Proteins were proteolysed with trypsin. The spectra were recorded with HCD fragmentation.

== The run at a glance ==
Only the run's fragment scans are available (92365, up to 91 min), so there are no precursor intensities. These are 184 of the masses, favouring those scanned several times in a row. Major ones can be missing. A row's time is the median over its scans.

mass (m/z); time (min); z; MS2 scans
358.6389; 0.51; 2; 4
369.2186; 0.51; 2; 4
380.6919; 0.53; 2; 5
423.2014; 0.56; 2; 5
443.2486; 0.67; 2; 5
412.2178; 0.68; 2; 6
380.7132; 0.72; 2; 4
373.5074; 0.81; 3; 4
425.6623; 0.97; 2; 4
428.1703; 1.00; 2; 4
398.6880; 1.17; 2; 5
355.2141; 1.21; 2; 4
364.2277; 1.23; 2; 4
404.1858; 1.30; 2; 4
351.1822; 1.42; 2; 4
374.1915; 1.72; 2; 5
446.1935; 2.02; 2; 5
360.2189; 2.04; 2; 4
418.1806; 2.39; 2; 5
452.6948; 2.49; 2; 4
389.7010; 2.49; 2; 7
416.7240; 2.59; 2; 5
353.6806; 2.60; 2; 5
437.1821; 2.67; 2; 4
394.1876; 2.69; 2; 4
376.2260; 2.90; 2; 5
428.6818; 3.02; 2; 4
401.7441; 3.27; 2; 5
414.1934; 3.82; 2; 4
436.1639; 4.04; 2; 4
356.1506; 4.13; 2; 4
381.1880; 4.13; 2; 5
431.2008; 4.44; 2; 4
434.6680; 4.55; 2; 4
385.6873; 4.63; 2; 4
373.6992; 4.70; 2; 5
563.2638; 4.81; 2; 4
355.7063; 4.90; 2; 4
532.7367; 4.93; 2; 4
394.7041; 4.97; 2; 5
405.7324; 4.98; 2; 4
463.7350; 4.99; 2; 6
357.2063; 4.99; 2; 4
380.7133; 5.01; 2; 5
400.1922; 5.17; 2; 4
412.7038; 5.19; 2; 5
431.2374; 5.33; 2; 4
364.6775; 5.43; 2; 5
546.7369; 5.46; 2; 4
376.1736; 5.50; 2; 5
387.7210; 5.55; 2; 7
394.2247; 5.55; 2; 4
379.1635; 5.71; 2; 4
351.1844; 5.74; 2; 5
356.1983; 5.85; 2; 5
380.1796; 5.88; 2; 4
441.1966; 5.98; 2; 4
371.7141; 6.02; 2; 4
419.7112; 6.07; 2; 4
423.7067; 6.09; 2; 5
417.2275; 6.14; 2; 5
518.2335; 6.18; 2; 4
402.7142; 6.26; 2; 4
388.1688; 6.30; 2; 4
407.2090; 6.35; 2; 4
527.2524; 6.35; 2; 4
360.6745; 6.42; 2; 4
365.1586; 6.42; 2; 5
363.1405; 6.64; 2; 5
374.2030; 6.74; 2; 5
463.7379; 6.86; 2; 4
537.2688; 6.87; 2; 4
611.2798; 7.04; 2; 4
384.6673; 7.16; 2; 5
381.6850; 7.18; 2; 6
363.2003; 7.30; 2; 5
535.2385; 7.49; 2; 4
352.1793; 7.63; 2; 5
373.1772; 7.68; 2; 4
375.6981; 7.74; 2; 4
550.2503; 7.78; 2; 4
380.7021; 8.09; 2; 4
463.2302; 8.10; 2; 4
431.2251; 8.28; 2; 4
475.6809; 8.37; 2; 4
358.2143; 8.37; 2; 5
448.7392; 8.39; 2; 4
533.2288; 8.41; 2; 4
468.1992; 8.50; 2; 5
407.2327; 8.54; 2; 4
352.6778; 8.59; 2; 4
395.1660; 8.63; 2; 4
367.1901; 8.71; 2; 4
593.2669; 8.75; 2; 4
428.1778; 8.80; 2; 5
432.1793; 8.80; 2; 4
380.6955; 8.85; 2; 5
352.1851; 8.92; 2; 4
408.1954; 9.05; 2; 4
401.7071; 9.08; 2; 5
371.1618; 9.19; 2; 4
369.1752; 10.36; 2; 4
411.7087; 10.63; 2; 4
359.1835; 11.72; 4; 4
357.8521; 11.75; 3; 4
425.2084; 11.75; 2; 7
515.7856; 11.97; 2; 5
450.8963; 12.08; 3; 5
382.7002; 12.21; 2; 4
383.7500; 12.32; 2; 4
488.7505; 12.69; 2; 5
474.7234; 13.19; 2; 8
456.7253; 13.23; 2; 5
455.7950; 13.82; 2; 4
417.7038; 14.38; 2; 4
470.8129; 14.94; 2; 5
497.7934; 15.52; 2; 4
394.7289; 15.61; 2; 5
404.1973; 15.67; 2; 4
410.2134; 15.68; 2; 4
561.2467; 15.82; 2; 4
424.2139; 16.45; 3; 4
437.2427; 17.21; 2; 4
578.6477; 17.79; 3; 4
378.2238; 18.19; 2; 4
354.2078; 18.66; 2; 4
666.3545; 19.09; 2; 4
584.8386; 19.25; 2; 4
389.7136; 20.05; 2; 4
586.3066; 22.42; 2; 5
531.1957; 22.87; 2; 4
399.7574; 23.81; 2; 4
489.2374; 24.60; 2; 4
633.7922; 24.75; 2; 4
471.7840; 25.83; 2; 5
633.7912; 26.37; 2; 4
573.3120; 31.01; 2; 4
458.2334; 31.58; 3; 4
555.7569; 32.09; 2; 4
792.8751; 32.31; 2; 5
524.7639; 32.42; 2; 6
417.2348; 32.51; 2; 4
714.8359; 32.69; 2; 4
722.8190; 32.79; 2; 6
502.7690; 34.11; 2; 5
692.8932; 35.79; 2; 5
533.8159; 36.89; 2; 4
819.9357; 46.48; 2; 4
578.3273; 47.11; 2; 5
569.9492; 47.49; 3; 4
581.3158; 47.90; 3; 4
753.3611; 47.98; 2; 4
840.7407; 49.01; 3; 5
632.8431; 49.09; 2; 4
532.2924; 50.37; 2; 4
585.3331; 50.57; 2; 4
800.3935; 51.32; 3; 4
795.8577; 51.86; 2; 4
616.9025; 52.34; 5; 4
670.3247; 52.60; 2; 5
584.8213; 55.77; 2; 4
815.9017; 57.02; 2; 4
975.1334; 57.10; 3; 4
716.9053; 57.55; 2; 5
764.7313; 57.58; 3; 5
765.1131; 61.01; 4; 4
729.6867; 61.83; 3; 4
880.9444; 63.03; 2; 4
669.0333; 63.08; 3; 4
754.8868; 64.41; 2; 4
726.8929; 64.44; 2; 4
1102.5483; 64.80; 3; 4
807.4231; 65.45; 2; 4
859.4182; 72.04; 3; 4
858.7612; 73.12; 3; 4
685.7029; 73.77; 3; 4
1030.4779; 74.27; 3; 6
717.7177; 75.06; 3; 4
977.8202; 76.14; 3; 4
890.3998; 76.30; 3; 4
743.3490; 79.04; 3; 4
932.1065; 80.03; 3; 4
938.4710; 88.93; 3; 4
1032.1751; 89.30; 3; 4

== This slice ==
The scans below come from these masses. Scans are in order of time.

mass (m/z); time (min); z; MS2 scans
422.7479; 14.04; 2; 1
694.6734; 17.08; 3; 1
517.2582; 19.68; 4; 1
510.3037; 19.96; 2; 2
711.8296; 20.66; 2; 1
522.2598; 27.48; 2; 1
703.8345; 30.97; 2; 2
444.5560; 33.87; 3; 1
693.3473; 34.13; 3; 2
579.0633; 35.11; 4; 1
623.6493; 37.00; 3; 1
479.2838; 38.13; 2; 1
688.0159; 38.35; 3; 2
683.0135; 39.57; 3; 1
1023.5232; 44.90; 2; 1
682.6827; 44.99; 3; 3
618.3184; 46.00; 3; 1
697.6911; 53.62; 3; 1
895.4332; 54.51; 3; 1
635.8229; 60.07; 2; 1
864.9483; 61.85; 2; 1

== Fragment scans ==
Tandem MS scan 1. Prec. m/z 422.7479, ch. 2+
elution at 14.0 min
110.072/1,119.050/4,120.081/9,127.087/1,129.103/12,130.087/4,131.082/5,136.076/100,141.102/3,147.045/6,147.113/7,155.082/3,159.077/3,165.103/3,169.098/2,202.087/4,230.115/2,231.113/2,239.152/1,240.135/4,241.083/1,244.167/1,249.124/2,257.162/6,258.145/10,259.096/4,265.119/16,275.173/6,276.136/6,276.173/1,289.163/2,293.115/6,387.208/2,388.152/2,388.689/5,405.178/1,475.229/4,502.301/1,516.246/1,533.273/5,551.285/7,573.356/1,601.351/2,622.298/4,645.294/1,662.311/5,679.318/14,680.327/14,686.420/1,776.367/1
Peaks accounted for:
  129.103 y1-H2O+
  258.145 y2-NH3+
  147.113 y1+
  257.162 y2-H2O+
  275.173 y2+
  131.082 a2+
  130.087 y1-NH3+
  159.077 b2+
  230.115 b3+
  686.420 y6+
  502.301 y4+
Best candidate: SAALINQK (90%)

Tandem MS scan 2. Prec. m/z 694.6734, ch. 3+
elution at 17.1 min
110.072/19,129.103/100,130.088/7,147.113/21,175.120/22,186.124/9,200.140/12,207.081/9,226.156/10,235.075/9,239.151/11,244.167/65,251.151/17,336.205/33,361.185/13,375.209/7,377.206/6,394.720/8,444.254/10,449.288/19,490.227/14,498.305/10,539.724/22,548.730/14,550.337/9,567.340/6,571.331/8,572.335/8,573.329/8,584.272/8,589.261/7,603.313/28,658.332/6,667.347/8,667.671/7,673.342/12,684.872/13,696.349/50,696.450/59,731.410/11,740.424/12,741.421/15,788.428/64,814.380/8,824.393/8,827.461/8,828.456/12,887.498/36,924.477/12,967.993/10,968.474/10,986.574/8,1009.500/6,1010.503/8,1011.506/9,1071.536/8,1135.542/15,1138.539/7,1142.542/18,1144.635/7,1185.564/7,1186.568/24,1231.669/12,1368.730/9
Peaks accounted for:
  788.428 y7+
  887.498 y8+
  603.313 y5+
  539.724 b11-H2O++
  175.120 y1+
  110.072 imm(H)
  490.227 y4+
  548.730 b11++
  684.872 y13++
  361.185 y3+
  673.342 p-CH4SO+++
  924.477 y18++
  1231.669 y12+
  731.410 y6+
  444.254 y8++
  967.993 y19++
  207.081 a2+
  1368.730 y13+
  235.075 b2+
  394.720 y7++
  986.574 y9+
  589.261 b12-H2O++
  1144.635 y11+
Best candidate: M[Oxidation]SGGDHIHSGTVVGKLEGER (99%)

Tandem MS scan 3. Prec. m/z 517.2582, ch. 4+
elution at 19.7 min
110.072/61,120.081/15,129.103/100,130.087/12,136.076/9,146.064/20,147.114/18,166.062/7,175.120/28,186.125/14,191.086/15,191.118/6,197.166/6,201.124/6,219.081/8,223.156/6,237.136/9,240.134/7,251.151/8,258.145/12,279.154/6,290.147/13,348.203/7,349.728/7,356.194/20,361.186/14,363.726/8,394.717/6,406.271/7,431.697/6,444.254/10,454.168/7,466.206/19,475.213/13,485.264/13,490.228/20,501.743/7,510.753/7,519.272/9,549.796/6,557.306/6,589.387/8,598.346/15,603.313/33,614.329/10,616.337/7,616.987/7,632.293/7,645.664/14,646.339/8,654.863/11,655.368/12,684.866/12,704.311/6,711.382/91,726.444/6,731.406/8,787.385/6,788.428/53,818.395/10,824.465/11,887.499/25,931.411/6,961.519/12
Against scan 2, this peptide measures about 15.99 Da lighter. Recurring here: scan 2's y4+, y5+, y6+, y7+, y7++, y8+, y8++ and y13++. Moved by the same mass: scan 2's b2+ to 219.081.
Peaks accounted for:
  110.072 imm(H)
  788.428 y7+
  603.313 y5+
  175.120 y1+
  887.499 y8+
  490.228 y4+
  191.086 a2+
  645.664 y19+++
  361.186 y3+
  684.866 y13++
  258.145 int. GTV
  444.254 y8++
  731.406 y6+
  219.081 b2+
  616.337 y12++
  240.134 int. GTV-H2O
  394.717 y7++
Best candidate: MSGGDHIHSGTVVGKLEGER (99%)
Further peaks fit a co-eluting peptide: KLPIHHIPGPEGVR, charge 3, m/z 517.30; its peaks: y5+ 557.306, b5+ 589.387, y6+ 614.329, y7+ 711.382, b6+ 726.444, y8+ 824.465

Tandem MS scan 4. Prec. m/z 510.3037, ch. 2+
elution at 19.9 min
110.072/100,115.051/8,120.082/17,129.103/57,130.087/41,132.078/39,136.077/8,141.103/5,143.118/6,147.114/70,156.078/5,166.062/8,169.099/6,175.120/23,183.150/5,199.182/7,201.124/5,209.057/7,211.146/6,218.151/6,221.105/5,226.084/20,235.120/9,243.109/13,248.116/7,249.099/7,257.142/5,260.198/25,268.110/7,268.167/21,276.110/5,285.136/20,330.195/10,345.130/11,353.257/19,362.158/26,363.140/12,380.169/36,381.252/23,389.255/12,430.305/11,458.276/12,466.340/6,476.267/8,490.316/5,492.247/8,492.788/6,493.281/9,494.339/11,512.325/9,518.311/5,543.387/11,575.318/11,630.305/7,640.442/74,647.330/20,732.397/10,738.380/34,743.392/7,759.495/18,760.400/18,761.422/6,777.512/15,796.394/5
Peaks accounted for:
  110.072 imm(H)
  640.442 y6+
  147.114 y1+
  129.103 y1-H2O+
  130.087 y1-NH3+
  380.169 b3+
  362.158 b3-H2O+
  260.198 y2+
  381.252 int. PLGI
  268.167 int. PLG
  226.084 b2-NH3+
  647.330 b6+
  243.109 b2+
  389.255 y7++
  363.140 b3-NH3+
  494.339 int. PLGIL
  430.305 y4+
  543.387 y5+
  235.120 int. HP
  476.267 int. QHPL
  743.392 b7-NH3+
  630.305 b6-NH3+
  211.146 int. PL
  183.150 int. PL-CO
Best candidate: NQHPLGILK (99%)

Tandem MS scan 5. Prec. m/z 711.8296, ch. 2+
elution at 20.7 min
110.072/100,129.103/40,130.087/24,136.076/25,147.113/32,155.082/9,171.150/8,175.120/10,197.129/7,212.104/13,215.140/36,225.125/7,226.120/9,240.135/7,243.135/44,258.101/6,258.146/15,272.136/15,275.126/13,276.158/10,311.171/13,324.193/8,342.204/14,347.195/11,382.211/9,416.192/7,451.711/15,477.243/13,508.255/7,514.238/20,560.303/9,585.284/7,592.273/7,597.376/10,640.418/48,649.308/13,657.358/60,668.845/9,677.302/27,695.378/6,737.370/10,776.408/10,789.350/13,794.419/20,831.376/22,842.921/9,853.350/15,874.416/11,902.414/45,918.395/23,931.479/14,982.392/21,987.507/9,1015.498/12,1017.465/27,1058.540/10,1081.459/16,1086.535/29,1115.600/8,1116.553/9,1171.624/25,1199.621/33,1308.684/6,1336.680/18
Peaks accounted for:
  243.135 b2+
  215.140 a2+
  1017.465 y9-CH4SO+
  918.395 y8-CH4SO+
  982.392 y8+
  1081.459 y9+
  853.350 y7+
  342.204 b3+
  477.243 y4+
  789.350 y7-CH4SO+
  175.120 y1+
  324.193 b3-H2O+
  592.273 y5+
  225.125 b2-H2O+
Best candidate: ELVVENM[Oxidation]DSSQR (99%)
Further peaks fit a co-eluting peptide: RDQNYPGAIAIHHPNVAEK, charge 3, m/z 710.70; its peaks: y1+ 147.113, b2+ 272.136, y2+ 276.158, y3+ 347.195, b4+ 514.238, y5+ 560.303, y6+ 657.358, b5+ 677.302, y7+ 794.419, b7+ 831.376, b8+ 902.414, y8+ 931.479, b9+ 1015.498, b10+ 1086.535, y10+ 1115.600, b11+ 1199.621, b12+ 1336.680

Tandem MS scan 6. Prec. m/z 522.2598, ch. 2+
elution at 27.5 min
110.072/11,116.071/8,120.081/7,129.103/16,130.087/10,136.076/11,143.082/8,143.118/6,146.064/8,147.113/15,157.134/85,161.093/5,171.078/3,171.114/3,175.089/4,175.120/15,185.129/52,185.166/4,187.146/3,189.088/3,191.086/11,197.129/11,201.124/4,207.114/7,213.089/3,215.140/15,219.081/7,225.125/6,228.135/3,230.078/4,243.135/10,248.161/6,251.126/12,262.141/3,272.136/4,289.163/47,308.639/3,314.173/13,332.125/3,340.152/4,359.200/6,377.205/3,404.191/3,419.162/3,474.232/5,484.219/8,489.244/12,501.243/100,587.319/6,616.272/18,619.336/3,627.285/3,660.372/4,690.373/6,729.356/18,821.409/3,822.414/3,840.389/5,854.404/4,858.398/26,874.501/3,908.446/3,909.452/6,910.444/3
Peaks accounted for:
  501.243 y4+
  157.134 a2+
  185.129 b2+
  289.163 y2+
  858.398 y7+
  729.356 y6+
  616.272 y5+
  215.140 int. LE-CO
  175.120 y1+
  314.173 b3+
  251.126 y4++
  243.135 int. LE
  484.219 y4-NH3+
  225.125 int. LE-H2O
  840.389 y7-H2O+
  272.136 y2-NH3+
  230.078 int. DN
  308.639 y5++
  404.191 y3+
  213.089 int. DP
Best candidate: ALEIDPDNR via the M+1 peak (90%)

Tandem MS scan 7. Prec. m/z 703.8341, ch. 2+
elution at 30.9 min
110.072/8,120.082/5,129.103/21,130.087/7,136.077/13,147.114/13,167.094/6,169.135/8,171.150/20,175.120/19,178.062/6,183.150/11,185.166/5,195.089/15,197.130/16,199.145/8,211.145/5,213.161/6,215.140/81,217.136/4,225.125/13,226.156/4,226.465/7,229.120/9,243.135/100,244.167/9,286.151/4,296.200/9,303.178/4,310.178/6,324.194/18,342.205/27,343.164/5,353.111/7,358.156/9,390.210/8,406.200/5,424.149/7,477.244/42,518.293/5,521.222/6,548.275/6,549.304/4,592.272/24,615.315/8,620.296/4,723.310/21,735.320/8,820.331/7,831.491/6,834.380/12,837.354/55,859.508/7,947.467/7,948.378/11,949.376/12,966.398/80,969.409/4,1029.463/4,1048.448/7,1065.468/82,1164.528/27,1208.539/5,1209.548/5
Compared with scan 5, the neutral mass is about 15.99 Da lighter. Recurring here: scan 5's b2+, b3+, y1+, y4+ and y5+. Moved by the same mass: scan 5's y7+ to 837.354, y8+ to 966.398, y9+ to 1065.468.
Peaks accounted for:
  243.135 b2+
  1065.468 y9+
  215.140 a2+
  966.398 y8+
  837.354 y7+
  477.244 y4+
  1164.528 y10+
  342.205 b3+
  592.272 y5+
  723.310 y6+
  171.150 int. VV-CO
  175.120 y1+
  324.194 b3-H2O+
  225.125 b2-H2O+
  949.376 y8-NH3+
  948.378 y8-H2O+
  229.120 int. VE
  390.210 y3+
  199.145 int. VV
  1048.448 y9-NH3+
  820.331 y7-NH3+
  213.161 int. LV
  343.164 int. VEN
  185.166 int. LV-CO
  303.178 y2+
  286.151 y2-NH3+
Best candidate: ELVVENMDSSQR (99%)

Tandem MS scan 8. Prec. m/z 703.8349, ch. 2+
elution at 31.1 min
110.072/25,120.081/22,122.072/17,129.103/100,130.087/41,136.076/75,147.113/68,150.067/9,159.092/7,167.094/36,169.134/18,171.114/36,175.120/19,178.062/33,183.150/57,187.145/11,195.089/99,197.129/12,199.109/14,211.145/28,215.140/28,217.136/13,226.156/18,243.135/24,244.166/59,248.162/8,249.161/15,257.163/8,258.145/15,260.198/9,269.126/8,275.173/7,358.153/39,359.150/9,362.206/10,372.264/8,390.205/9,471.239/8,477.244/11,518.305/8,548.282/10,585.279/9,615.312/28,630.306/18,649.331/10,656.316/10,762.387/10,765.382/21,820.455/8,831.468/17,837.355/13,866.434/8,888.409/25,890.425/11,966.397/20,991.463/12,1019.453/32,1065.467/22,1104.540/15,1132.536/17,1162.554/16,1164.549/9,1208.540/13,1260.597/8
Same precursor as scan 7 and at about the same time. Shared peaks include that scan's b2+, y1+, y4+, y7+, y8+ and y9+.
Peaks accounted for:
  215.140 a2+
  243.135 b2+
  1065.467 y9+
  966.397 y8+
  175.120 y1+
  630.306 y11-H2O++
  837.355 y7+
  477.244 y4+
  1260.597 y11-NH3+
Best candidate: ELVVENMDSSQR (90%)

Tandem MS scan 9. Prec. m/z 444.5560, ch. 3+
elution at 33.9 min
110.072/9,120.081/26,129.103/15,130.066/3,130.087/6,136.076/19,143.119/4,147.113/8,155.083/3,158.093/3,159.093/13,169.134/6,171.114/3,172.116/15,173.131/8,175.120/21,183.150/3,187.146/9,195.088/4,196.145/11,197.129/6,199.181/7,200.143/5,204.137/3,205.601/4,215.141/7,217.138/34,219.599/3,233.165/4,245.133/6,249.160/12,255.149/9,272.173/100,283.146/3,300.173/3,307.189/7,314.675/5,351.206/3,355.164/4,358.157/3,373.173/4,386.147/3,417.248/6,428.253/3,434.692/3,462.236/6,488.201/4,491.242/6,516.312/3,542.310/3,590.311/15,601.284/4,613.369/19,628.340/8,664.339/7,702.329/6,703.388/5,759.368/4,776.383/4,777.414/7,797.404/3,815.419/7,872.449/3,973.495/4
Peaks accounted for:
  120.081 imm(F)
  136.076 imm(Y)
  129.103 y1-H2O+
  110.072 imm(H)
  147.113 y1+
  130.087 y1-NH3+
  491.242 b8++
  204.137 y2+
  434.692 b7++
  351.206 y3+
  219.599 b3++
Best candidate: HYHGPFELFGK (99%)

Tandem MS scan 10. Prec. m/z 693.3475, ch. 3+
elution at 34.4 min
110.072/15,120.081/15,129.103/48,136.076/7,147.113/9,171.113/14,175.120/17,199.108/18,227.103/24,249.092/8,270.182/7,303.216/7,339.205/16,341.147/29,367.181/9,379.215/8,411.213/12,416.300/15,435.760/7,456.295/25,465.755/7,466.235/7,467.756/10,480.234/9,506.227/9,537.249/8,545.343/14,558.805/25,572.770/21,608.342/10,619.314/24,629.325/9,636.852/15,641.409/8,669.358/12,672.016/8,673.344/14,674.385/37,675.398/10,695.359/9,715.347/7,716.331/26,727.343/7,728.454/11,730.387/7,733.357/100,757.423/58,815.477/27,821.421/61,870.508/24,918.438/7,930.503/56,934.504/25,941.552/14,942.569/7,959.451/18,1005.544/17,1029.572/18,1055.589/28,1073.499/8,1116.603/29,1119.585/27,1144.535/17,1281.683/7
Peaks accounted for:
  733.357 b6+
  821.421 y6+
  757.423 y6-CH4SO+
  129.103 y1-H2O+
  674.385 y5+
  341.147 int. NPE
  1055.589 y9-CH4SO+
  1119.585 y9+
  716.331 b6-NH3+
  934.504 y7+
  619.314 b5+
  227.103 int. PE
  870.508 y7-CH4SO+
  572.770 b10++
  959.451 b8+
  199.108 int. PE-CO
  1144.535 b10+
  1005.544 y8+
  416.300 y3+
  673.344 y11++
  545.343 y4+
  669.358 b6-CH4SO+
  411.213 y6++
  467.756 y7++
  367.181 b6++
  147.113 y1+
  480.234 b8++
  506.227 b4+
  379.215 y6-CH4SO++
  537.249 b9++
  672.016 p-CH4SO+++
  249.092 int. TM[Oxidation]
  1073.499 b9+
  303.216 y2+
  1281.683 y11-CH4SO+
  715.347 b6-H2O+
  435.760 y7-CH4SO++
Best candidate: KTM[Oxidation]EINPENAIM[Oxidation]EELRK (99%)

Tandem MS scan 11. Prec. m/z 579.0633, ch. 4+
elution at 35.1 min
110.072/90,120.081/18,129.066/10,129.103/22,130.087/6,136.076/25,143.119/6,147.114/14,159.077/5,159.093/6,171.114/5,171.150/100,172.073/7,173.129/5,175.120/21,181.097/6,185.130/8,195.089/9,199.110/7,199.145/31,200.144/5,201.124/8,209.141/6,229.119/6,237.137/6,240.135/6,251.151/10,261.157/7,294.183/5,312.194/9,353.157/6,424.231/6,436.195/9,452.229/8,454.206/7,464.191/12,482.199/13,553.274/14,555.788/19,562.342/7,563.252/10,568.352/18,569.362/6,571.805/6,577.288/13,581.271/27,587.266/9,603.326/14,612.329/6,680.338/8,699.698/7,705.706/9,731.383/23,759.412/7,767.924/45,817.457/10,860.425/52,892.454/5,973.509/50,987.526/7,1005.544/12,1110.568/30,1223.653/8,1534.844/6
Peaks accounted for:
  171.150 a2+
  110.072 imm(H)
  860.425 y7+
  973.509 y8+
  767.924 y13++
  199.145 b2+
  1110.568 y9+
  731.383 y6+
  175.120 y1+
  555.788 y9++
  603.326 y5+
  817.457 y14++
  251.151 int. LH
  705.706 y19+++
  312.194 int. PTL
  195.089 int. GH
  201.124 int. VE-CO
  680.338 b7+
  1223.653 y10+
  759.412 y13-NH3++
  199.110 int. PT
  229.119 int. VE
  181.097 int. PT-H2O
  1534.844 y13+
  353.157 int. GTGH
  209.141 int. HV-CO
  612.329 y10++
  237.137 int. HV
  159.077 int. GT
  171.114 int. PT-CO
  294.183 int. PTL-H2O
Best candidate: VVEGTGHVPTLLHLEQSNQVR (99%)

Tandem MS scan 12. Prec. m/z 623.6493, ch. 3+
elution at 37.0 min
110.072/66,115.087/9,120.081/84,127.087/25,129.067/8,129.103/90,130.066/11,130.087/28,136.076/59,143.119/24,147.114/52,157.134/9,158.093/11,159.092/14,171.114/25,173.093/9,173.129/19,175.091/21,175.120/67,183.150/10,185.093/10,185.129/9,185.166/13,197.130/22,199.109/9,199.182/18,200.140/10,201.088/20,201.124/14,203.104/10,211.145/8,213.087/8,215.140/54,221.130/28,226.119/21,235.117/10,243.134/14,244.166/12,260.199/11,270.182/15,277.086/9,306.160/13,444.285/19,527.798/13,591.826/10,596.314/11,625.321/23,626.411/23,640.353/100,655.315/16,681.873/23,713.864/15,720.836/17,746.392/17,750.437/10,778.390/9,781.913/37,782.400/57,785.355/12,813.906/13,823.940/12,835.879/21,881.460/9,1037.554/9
Peaks accounted for:
  640.353 y10++
  175.120 y1+
  215.140 a2+
  781.913 y13-CH4SO++
  681.873 y11-CH4SO++
  746.392 y12-CH4SO++
  713.864 y11++
  243.134 b2+
  159.092 imm(W)
  527.798 y8++
  813.906 y13++
  158.093 y1-NH3+
  591.826 y9++
  750.437 y6-NH3+
  778.390 y12++
  1037.554 y8-NH3+
Best candidate: ELAEM[Oxidation]PQWTPERPLR (99%)

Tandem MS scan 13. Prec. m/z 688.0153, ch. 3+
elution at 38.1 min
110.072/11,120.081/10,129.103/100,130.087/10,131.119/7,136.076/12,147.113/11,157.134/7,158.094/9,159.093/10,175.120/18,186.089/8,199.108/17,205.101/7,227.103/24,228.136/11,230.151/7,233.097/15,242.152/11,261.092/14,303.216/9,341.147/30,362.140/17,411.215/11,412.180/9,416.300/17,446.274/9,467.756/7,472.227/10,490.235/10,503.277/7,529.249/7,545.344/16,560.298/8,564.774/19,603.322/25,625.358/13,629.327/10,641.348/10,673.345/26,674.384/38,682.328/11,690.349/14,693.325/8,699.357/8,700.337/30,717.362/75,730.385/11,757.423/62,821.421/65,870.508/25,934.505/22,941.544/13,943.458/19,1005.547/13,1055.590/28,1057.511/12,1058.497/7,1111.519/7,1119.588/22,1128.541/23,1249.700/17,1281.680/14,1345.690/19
Against scan 10, this peptide measures about 16.00 Da lighter. Recurring here: that scan's y5+, y6+, y6++, y7+, y7++, y8+, y9+ and y11++. Moved by the same mass: scan 10's b4+ to 490.235, b5+ to 603.322, b6+ to 717.362, b8+ to 943.458, b9+ to 1057.511.
Peaks accounted for:
  129.103 y1-H2O+
  717.362 b6+
  821.421 y6+
  757.423 y6-CH4SO+
  674.384 y5+
  341.147 int. NPE
  700.337 b6-NH3+
  1055.590 y9-CH4SO+
  673.345 y11++
  870.508 y7-CH4SO+
  603.322 b5+
  227.103 int. PE
  1128.541 b10+
  934.505 y7+
  1119.588 y9+
  943.458 b8+
  1345.690 y11+
  564.774 b10++
  199.108 int. PE-CO
  416.300 y3+
  362.140 int. TME
  545.344 y4+
  233.097 int. TM
  261.092 int. ME
  1281.680 y11-CH4SO+
  941.544 y8-CH4SO+
  1005.547 y8+
  1057.511 b9+
  411.215 y6++
  147.113 y1+
  228.136 int. IN
  641.348 y11-CH4SO++
  490.235 b4+
  130.087 y1-NH3+
  158.094 int. NA-CO
  303.216 y2+
  699.357 b6-H2O+
  186.089 int. NA
  560.298 y9++
  230.151 b2+
  1111.519 b10-NH3+
  529.249 b9++
  205.101 int. TM-CO
  503.277 y8++
  467.756 y7++
Best candidate: KTMEINPENAIM[Oxidation]EELRK (99%)

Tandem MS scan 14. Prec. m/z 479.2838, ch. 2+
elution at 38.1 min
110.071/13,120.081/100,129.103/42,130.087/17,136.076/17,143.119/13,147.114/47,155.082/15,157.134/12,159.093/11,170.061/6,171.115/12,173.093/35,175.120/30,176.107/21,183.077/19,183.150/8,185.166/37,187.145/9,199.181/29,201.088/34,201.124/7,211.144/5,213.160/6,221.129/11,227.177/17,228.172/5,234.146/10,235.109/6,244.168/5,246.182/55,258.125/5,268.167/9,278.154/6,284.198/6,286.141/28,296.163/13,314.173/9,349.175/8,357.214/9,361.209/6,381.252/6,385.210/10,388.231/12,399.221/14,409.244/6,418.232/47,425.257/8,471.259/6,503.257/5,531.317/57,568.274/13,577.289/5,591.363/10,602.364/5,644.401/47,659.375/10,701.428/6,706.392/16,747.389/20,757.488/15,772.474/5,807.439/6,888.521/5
Peaks accounted for:
  531.317 y5+
  246.182 y2+
  147.114 y1+
  418.232 y4+
  644.401 y6+
  129.103 y1-H2O+
  173.093 a2+
  201.088 b2+
  286.141 int. IGD
  183.077 b2-H2O+
  130.087 y1-NH3+
  757.488 y7+
  296.163 b3-H2O+
  385.210 int. IGDV
  314.173 b3+
  409.244 b4-H2O+
  361.209 y3+
  284.198 int. LIG
  228.172 y2-H2O+
Best candidate: EAILIGDVK (99%)

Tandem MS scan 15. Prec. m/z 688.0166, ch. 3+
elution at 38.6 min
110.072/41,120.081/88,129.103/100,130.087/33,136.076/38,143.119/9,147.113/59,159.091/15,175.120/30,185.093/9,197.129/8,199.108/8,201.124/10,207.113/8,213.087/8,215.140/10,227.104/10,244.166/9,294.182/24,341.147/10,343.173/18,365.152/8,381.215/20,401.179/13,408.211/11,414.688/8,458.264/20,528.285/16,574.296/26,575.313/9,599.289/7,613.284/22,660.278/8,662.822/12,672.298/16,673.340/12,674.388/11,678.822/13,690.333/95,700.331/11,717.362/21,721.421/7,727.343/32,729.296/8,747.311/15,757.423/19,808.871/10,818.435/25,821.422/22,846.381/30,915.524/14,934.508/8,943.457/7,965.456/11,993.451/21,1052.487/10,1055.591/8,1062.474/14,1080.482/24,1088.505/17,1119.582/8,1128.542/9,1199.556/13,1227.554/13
Same precursor as scan 13. The peaks in common include scan 13's b8+, b10+, y1+, y5+, y6+, y7+, y9+ and y11++.
Peaks accounted for:
  129.103 y1-H2O+
  147.113 y1+
  130.087 y1-NH3+
  821.422 y6+
  717.362 b6+
  757.423 y6-CH4SO+
  673.340 y11++
  700.331 b6-NH3+
  674.388 y5+
  1128.542 b10+
  1119.582 y9+
  934.508 y7+
  1055.591 y9-CH4SO+
  943.457 b8+
Best candidate: KTMEINPENAIM[Oxidation]EELRK (90%)

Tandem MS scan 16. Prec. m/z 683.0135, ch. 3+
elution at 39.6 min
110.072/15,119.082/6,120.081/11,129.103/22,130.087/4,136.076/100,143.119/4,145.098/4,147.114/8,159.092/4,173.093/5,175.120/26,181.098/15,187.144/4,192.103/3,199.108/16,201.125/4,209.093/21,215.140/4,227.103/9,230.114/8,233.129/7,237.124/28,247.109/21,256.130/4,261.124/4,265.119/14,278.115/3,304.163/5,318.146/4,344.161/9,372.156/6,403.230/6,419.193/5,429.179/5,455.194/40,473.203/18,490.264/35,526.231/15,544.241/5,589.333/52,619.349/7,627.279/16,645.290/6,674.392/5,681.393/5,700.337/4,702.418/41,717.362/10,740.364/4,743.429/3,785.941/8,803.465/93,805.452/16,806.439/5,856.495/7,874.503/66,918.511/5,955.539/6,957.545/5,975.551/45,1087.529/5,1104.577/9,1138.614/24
Peaks accounted for:
  129.103 y1-H2O+
  473.203 b4-NH3+
  181.098 b3++
  717.362 b6+
  344.161 b3-NH3+
  1104.577 y9+
  147.114 y1+
  674.392 y5+
  918.511 y7+
  130.087 y1-NH3+
  700.337 b6-NH3+
Best candidate: KTMEINPEN[Deamidated]AIMEELRK (40%)

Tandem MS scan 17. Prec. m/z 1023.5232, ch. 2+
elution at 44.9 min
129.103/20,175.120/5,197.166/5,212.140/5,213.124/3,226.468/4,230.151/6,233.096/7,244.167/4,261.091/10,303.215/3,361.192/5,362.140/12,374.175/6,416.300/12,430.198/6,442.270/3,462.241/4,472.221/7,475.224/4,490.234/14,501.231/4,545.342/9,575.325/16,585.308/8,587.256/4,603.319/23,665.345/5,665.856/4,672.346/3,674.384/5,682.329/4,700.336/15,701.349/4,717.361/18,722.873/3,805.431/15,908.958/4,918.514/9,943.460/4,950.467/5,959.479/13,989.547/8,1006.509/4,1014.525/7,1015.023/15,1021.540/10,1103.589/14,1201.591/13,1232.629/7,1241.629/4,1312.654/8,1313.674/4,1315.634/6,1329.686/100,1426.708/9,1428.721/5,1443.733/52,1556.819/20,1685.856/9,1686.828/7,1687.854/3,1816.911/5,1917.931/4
Against scan 13, this peptide measures about 15.99 Da lighter. Shared peaks include that scan's b4+, b5+, b6+, b8+, y2+, y3+, y4+ and y5+. Shifted by that mass: scan 13's y6+ to 805.431, y7+ to 918.514, y8+ to 989.547, y9+ to 1103.589, y11+ to 1329.686.
Peaks accounted for:
  1329.686 y11+
  1443.733 y12+
  603.319 b5+
  129.103 y1-H2O+
  1556.819 y13+
  717.361 b6+
  575.325 a5+
  700.336 b6-NH3+
  1015.023 p-NH3++
  805.431 y6+
  490.234 b4+
  1103.589 y9+
  959.479 y16++
  362.140 int. TME
  416.300 y3+
  261.091 int. ME
  1426.708 y12-NH3+
  918.514 y7+
  545.342 y4+
  1685.856 y14+
  989.547 y8+
  585.308 b5-H2O+
  1312.654 y11-NH3+
  472.221 b4-H2O+
  1014.525 p-H2O++
  233.096 int. TM
  1232.629 y10+
  374.175 int. MEI
  230.151 b2+
  674.384 y5+
  665.345 y11++
  1816.911 y15+
  212.140 b2-H2O+
  361.192 b3+
  950.467 b16++
  475.224 int. TMEI
  943.460 b8+
  908.958 y15++
  1917.931 y16+
  462.241 a4+
  1241.629 b11+
  213.124 b2-NH3+
  303.215 y2+
Best candidate: KTMEINPENAIMEELRK (99%)

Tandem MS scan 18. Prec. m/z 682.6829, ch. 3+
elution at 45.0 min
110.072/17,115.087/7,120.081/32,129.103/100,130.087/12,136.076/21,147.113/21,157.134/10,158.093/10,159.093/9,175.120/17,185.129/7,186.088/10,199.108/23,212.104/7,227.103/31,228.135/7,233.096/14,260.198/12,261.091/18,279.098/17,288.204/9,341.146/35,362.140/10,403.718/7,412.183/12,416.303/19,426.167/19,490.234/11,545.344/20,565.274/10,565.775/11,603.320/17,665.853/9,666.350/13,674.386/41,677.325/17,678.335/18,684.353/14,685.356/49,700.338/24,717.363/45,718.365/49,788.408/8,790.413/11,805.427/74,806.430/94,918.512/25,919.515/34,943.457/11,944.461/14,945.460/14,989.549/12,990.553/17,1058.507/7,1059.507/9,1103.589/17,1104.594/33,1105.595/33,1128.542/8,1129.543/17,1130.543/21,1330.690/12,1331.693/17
The same neutral mass as scan 17, at another charge and at about the same time. Recurring here: scan 17's b8+, y3+, y4+, y5+, y6+, y7+, y8+ and y9+.
Peaks accounted for:
  129.103 y1-H2O+
  805.427 y6+
  717.363 b6+
  674.386 y5+
  341.146 int. NPE
  918.512 y7+
  700.338 b6-NH3+
  147.113 y1+
  545.344 y4+
  416.303 y3+
  603.320 b5+
  1103.589 y9+
  130.087 y1-NH3+
  989.549 y8+
  412.183 int. PENA
  490.234 b4+
  943.457 b8+
  362.140 int. TME
  1128.542 b10+
  788.408 y6-NH3+
Best candidate: KTMEINPENAIMEELRK (99%)

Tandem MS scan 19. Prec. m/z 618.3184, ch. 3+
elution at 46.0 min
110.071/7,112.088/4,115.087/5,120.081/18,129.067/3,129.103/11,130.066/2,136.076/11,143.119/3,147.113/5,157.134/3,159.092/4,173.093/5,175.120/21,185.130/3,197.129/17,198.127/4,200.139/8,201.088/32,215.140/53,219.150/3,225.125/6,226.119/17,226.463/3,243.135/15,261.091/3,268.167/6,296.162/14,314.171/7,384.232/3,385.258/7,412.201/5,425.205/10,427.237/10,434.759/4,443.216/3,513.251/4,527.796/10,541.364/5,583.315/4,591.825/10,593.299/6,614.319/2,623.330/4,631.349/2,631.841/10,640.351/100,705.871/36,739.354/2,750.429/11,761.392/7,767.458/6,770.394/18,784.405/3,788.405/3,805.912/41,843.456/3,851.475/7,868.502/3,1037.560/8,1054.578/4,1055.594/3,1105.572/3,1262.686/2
Compared with scan 12, the neutral mass is about 15.99 Da lighter. Recurring here: scan 12's b2+, y1+, y8++, y9++ and y10++. Moved by the same mass, divided by the ion's charge: scan 12's y11++ to 705.871, y12++ to 770.394, y13++ to 805.912.
Peaks accounted for:
  640.351 y10++
  215.140 a2+
  805.912 y13++
  705.871 y11++
  201.088 int. AE
  175.120 y1+
  770.394 y12++
  226.119 int. PQ
  243.135 b2+
  296.162 b3-H2O+
  750.429 y6-NH3+
  527.796 y8++
  425.205 b4-H2O+
  631.841 y10-NH3++
  591.825 y9++
  1037.560 y8-NH3+
  385.258 y3+
  761.392 y12-H2O++
  851.475 y7-NH3+
  314.171 b3+
  767.458 y6+
  225.125 b2-H2O+
  173.093 int. AE-CO
  541.364 y4+
  412.201 int. PQW
  1054.578 y8+
  583.315 y9-NH3++
  434.759 y7++
  112.088 imm(R-NH3)
  159.092 imm(W)
  513.251 int. PQWT
  185.130 int. LA
  443.216 b4+
  384.232 y6++
  868.502 y7+
  157.134 int. LA-CO
  261.091 int. EM
  631.349 y10-H2O++
Best candidate: ELAEMPQWTPERPLR (99%)

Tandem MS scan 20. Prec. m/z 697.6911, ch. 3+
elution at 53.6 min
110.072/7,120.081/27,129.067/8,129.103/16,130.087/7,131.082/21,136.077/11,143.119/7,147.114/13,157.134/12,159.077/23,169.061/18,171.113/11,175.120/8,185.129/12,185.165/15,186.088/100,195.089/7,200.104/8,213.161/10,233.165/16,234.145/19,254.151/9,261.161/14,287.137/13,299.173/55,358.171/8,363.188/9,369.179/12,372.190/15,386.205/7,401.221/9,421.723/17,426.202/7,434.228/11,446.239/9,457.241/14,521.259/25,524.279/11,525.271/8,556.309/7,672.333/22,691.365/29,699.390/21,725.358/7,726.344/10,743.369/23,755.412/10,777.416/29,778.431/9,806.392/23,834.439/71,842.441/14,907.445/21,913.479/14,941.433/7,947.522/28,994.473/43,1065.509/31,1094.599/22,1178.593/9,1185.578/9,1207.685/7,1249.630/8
Peaks accounted for:
  994.473 y10+
  1065.509 y11+
  691.365 y7+
  521.259 y5+
  159.077 b2+
  743.369 b8+
  806.392 y8+
  672.333 b7+
  907.445 y9+
  131.082 a2+
  234.145 y2+
  129.103 y1-H2O+
  913.479 b10+
  842.441 b9+
  287.137 b3+
  147.114 y1+
  434.228 y4+
  726.344 b8-NH3+
  363.188 y3+
  1178.593 y12+
  358.171 b4+
  1249.630 y13+
  725.358 b8-H2O+
  386.205 int. ASNI
  130.087 y1-NH3+
Best candidate: SAQASNIAVALASTDGLSAESK (99%)
Further peaks fit a co-eluting peptide: GQLFIGPGVDVYK, charge 2, m/z 696.88; its peaks: b2+ 186.088, b3+ 299.173, b4+ 446.239, y7+ 777.416, y8+ 834.439, y9+ 947.522, y10+ 1094.599, y11+ 1207.685

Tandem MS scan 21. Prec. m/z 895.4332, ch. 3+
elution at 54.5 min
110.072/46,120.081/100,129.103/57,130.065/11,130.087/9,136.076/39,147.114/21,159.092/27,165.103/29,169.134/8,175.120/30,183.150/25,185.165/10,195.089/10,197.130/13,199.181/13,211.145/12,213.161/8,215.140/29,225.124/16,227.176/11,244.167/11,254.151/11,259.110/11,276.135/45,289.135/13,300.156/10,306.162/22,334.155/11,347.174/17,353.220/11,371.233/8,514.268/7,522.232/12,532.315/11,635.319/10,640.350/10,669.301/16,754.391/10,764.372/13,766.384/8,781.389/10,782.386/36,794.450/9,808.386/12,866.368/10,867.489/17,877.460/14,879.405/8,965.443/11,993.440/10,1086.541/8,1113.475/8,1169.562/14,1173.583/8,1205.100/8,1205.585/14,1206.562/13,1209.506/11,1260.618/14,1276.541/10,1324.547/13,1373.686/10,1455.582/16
Peaks accounted for:
  120.081 imm(F)
  129.103 y1-H2O+
  110.072 imm(H)
  276.135 b2+
  136.076 imm(Y)
  147.114 y1+
  347.174 b3+
  1260.618 y11+
  1169.562 y22++
  532.315 y5+
  259.110 b2-NH3+
  300.156 int. EAV
  1373.686 y12+
  130.087 y1-NH3+
  794.450 y7+
  1205.100 y23++
  1086.541 y9+
  1173.583 y10+
  371.233 int. AVLS
Best candidate: FQAPTGDGTHEAVLSSYEYVSQGLK (90%)

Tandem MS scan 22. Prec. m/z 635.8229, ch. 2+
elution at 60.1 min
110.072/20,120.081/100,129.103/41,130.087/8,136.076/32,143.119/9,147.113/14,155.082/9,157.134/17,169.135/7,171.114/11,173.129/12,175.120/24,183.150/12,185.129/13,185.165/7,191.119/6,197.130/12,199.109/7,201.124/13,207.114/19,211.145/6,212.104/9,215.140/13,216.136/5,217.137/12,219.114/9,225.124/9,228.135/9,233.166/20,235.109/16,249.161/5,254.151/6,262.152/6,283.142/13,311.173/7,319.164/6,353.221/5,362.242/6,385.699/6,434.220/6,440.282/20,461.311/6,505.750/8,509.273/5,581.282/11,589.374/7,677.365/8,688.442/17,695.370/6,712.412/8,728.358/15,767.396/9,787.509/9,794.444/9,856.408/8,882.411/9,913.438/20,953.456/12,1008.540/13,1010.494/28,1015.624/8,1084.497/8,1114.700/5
Peaks accounted for:
  120.081 imm(F)
  1010.494 y9+
  175.120 y1+
  233.166 a2+
  913.438 y8+
  728.358 y6+
  283.142 int. PGQ
  856.408 y7+
  505.750 y9++
  434.220 y4+
Best candidate: IFPGQFFMAGR (99%)
Further peaks fit a co-eluting peptide: VPTPNVSVVDLVVQVSKK, charge 3, m/z 636.71; its peaks: y1+ 147.113, b2+ 197.130, y3+ 362.242, y4+ 461.311, b5+ 509.273, y6+ 688.442, b7+ 695.370, y7+ 787.509, b8+ 794.444, b10+ 1008.540, y9+ 1015.624

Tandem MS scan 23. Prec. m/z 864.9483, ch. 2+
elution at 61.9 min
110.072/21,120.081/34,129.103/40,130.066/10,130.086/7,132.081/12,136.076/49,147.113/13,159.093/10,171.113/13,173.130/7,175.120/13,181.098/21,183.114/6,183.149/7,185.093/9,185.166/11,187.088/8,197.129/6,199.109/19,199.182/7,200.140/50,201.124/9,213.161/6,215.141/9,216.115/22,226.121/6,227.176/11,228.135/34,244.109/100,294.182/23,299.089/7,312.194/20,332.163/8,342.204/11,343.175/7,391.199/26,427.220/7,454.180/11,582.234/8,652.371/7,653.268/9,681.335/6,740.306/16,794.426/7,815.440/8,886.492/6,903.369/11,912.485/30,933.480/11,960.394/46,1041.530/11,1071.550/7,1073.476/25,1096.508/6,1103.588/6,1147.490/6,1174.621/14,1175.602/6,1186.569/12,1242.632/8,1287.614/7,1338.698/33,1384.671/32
Peaks accounted for:
  200.140 a2+
  136.076 imm(Y)
  129.103 y1-H2O+
  120.081 imm(F)
  228.135 b2+
  1338.698 y12+
  912.485 y8+
  391.199 b3+
  147.113 y1+
  1041.530 y9+
  815.440 y7+
  427.220 int. PSIE
  130.086 y1-NH3+
  652.371 y6+
Best candidate: NLYPSIEPYSTGFLK (98%)

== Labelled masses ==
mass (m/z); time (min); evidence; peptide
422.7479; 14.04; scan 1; SAALINQK
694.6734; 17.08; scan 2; M[Oxidation]SGGDHIHSGTVVGKLEGER
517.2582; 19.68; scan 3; MSGGDHIHSGTVVGKLEGER
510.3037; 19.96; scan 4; NQHPLGILK
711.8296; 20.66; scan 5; ELVVENM[Oxidation]DSSQR
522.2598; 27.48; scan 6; ALEIDPDNR via the M+1 peak
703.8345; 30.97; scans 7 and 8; ELVVENMDSSQR
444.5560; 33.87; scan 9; HYHGPFELFGK
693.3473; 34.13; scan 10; KTM[Oxidation]EINPENAIM[Oxidation]EELRK
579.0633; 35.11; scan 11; VVEGTGHVPTLLHLEQSNQVR
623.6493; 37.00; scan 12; ELAEM[Oxidation]PQWTPERPLR
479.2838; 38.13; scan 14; EAILIGDVK
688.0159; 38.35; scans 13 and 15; KTMEINPENAIM[Oxidation]EELRK
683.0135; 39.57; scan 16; KTMEINPEN[Deamidated]AIMEELRK (only a guess)
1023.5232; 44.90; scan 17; KTMEINPENAIMEELRK
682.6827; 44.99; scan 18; KTMEINPENAIMEELRK
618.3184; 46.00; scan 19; ELAEMPQWTPERPLR
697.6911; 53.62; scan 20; SAQASNIAVALASTDGLSAESK
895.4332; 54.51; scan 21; FQAPTGDGTHEAVLSSYEYVSQGLK
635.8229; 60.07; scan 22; IFPGQFFMAGR
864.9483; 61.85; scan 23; NLYPSIEPYSTGFLK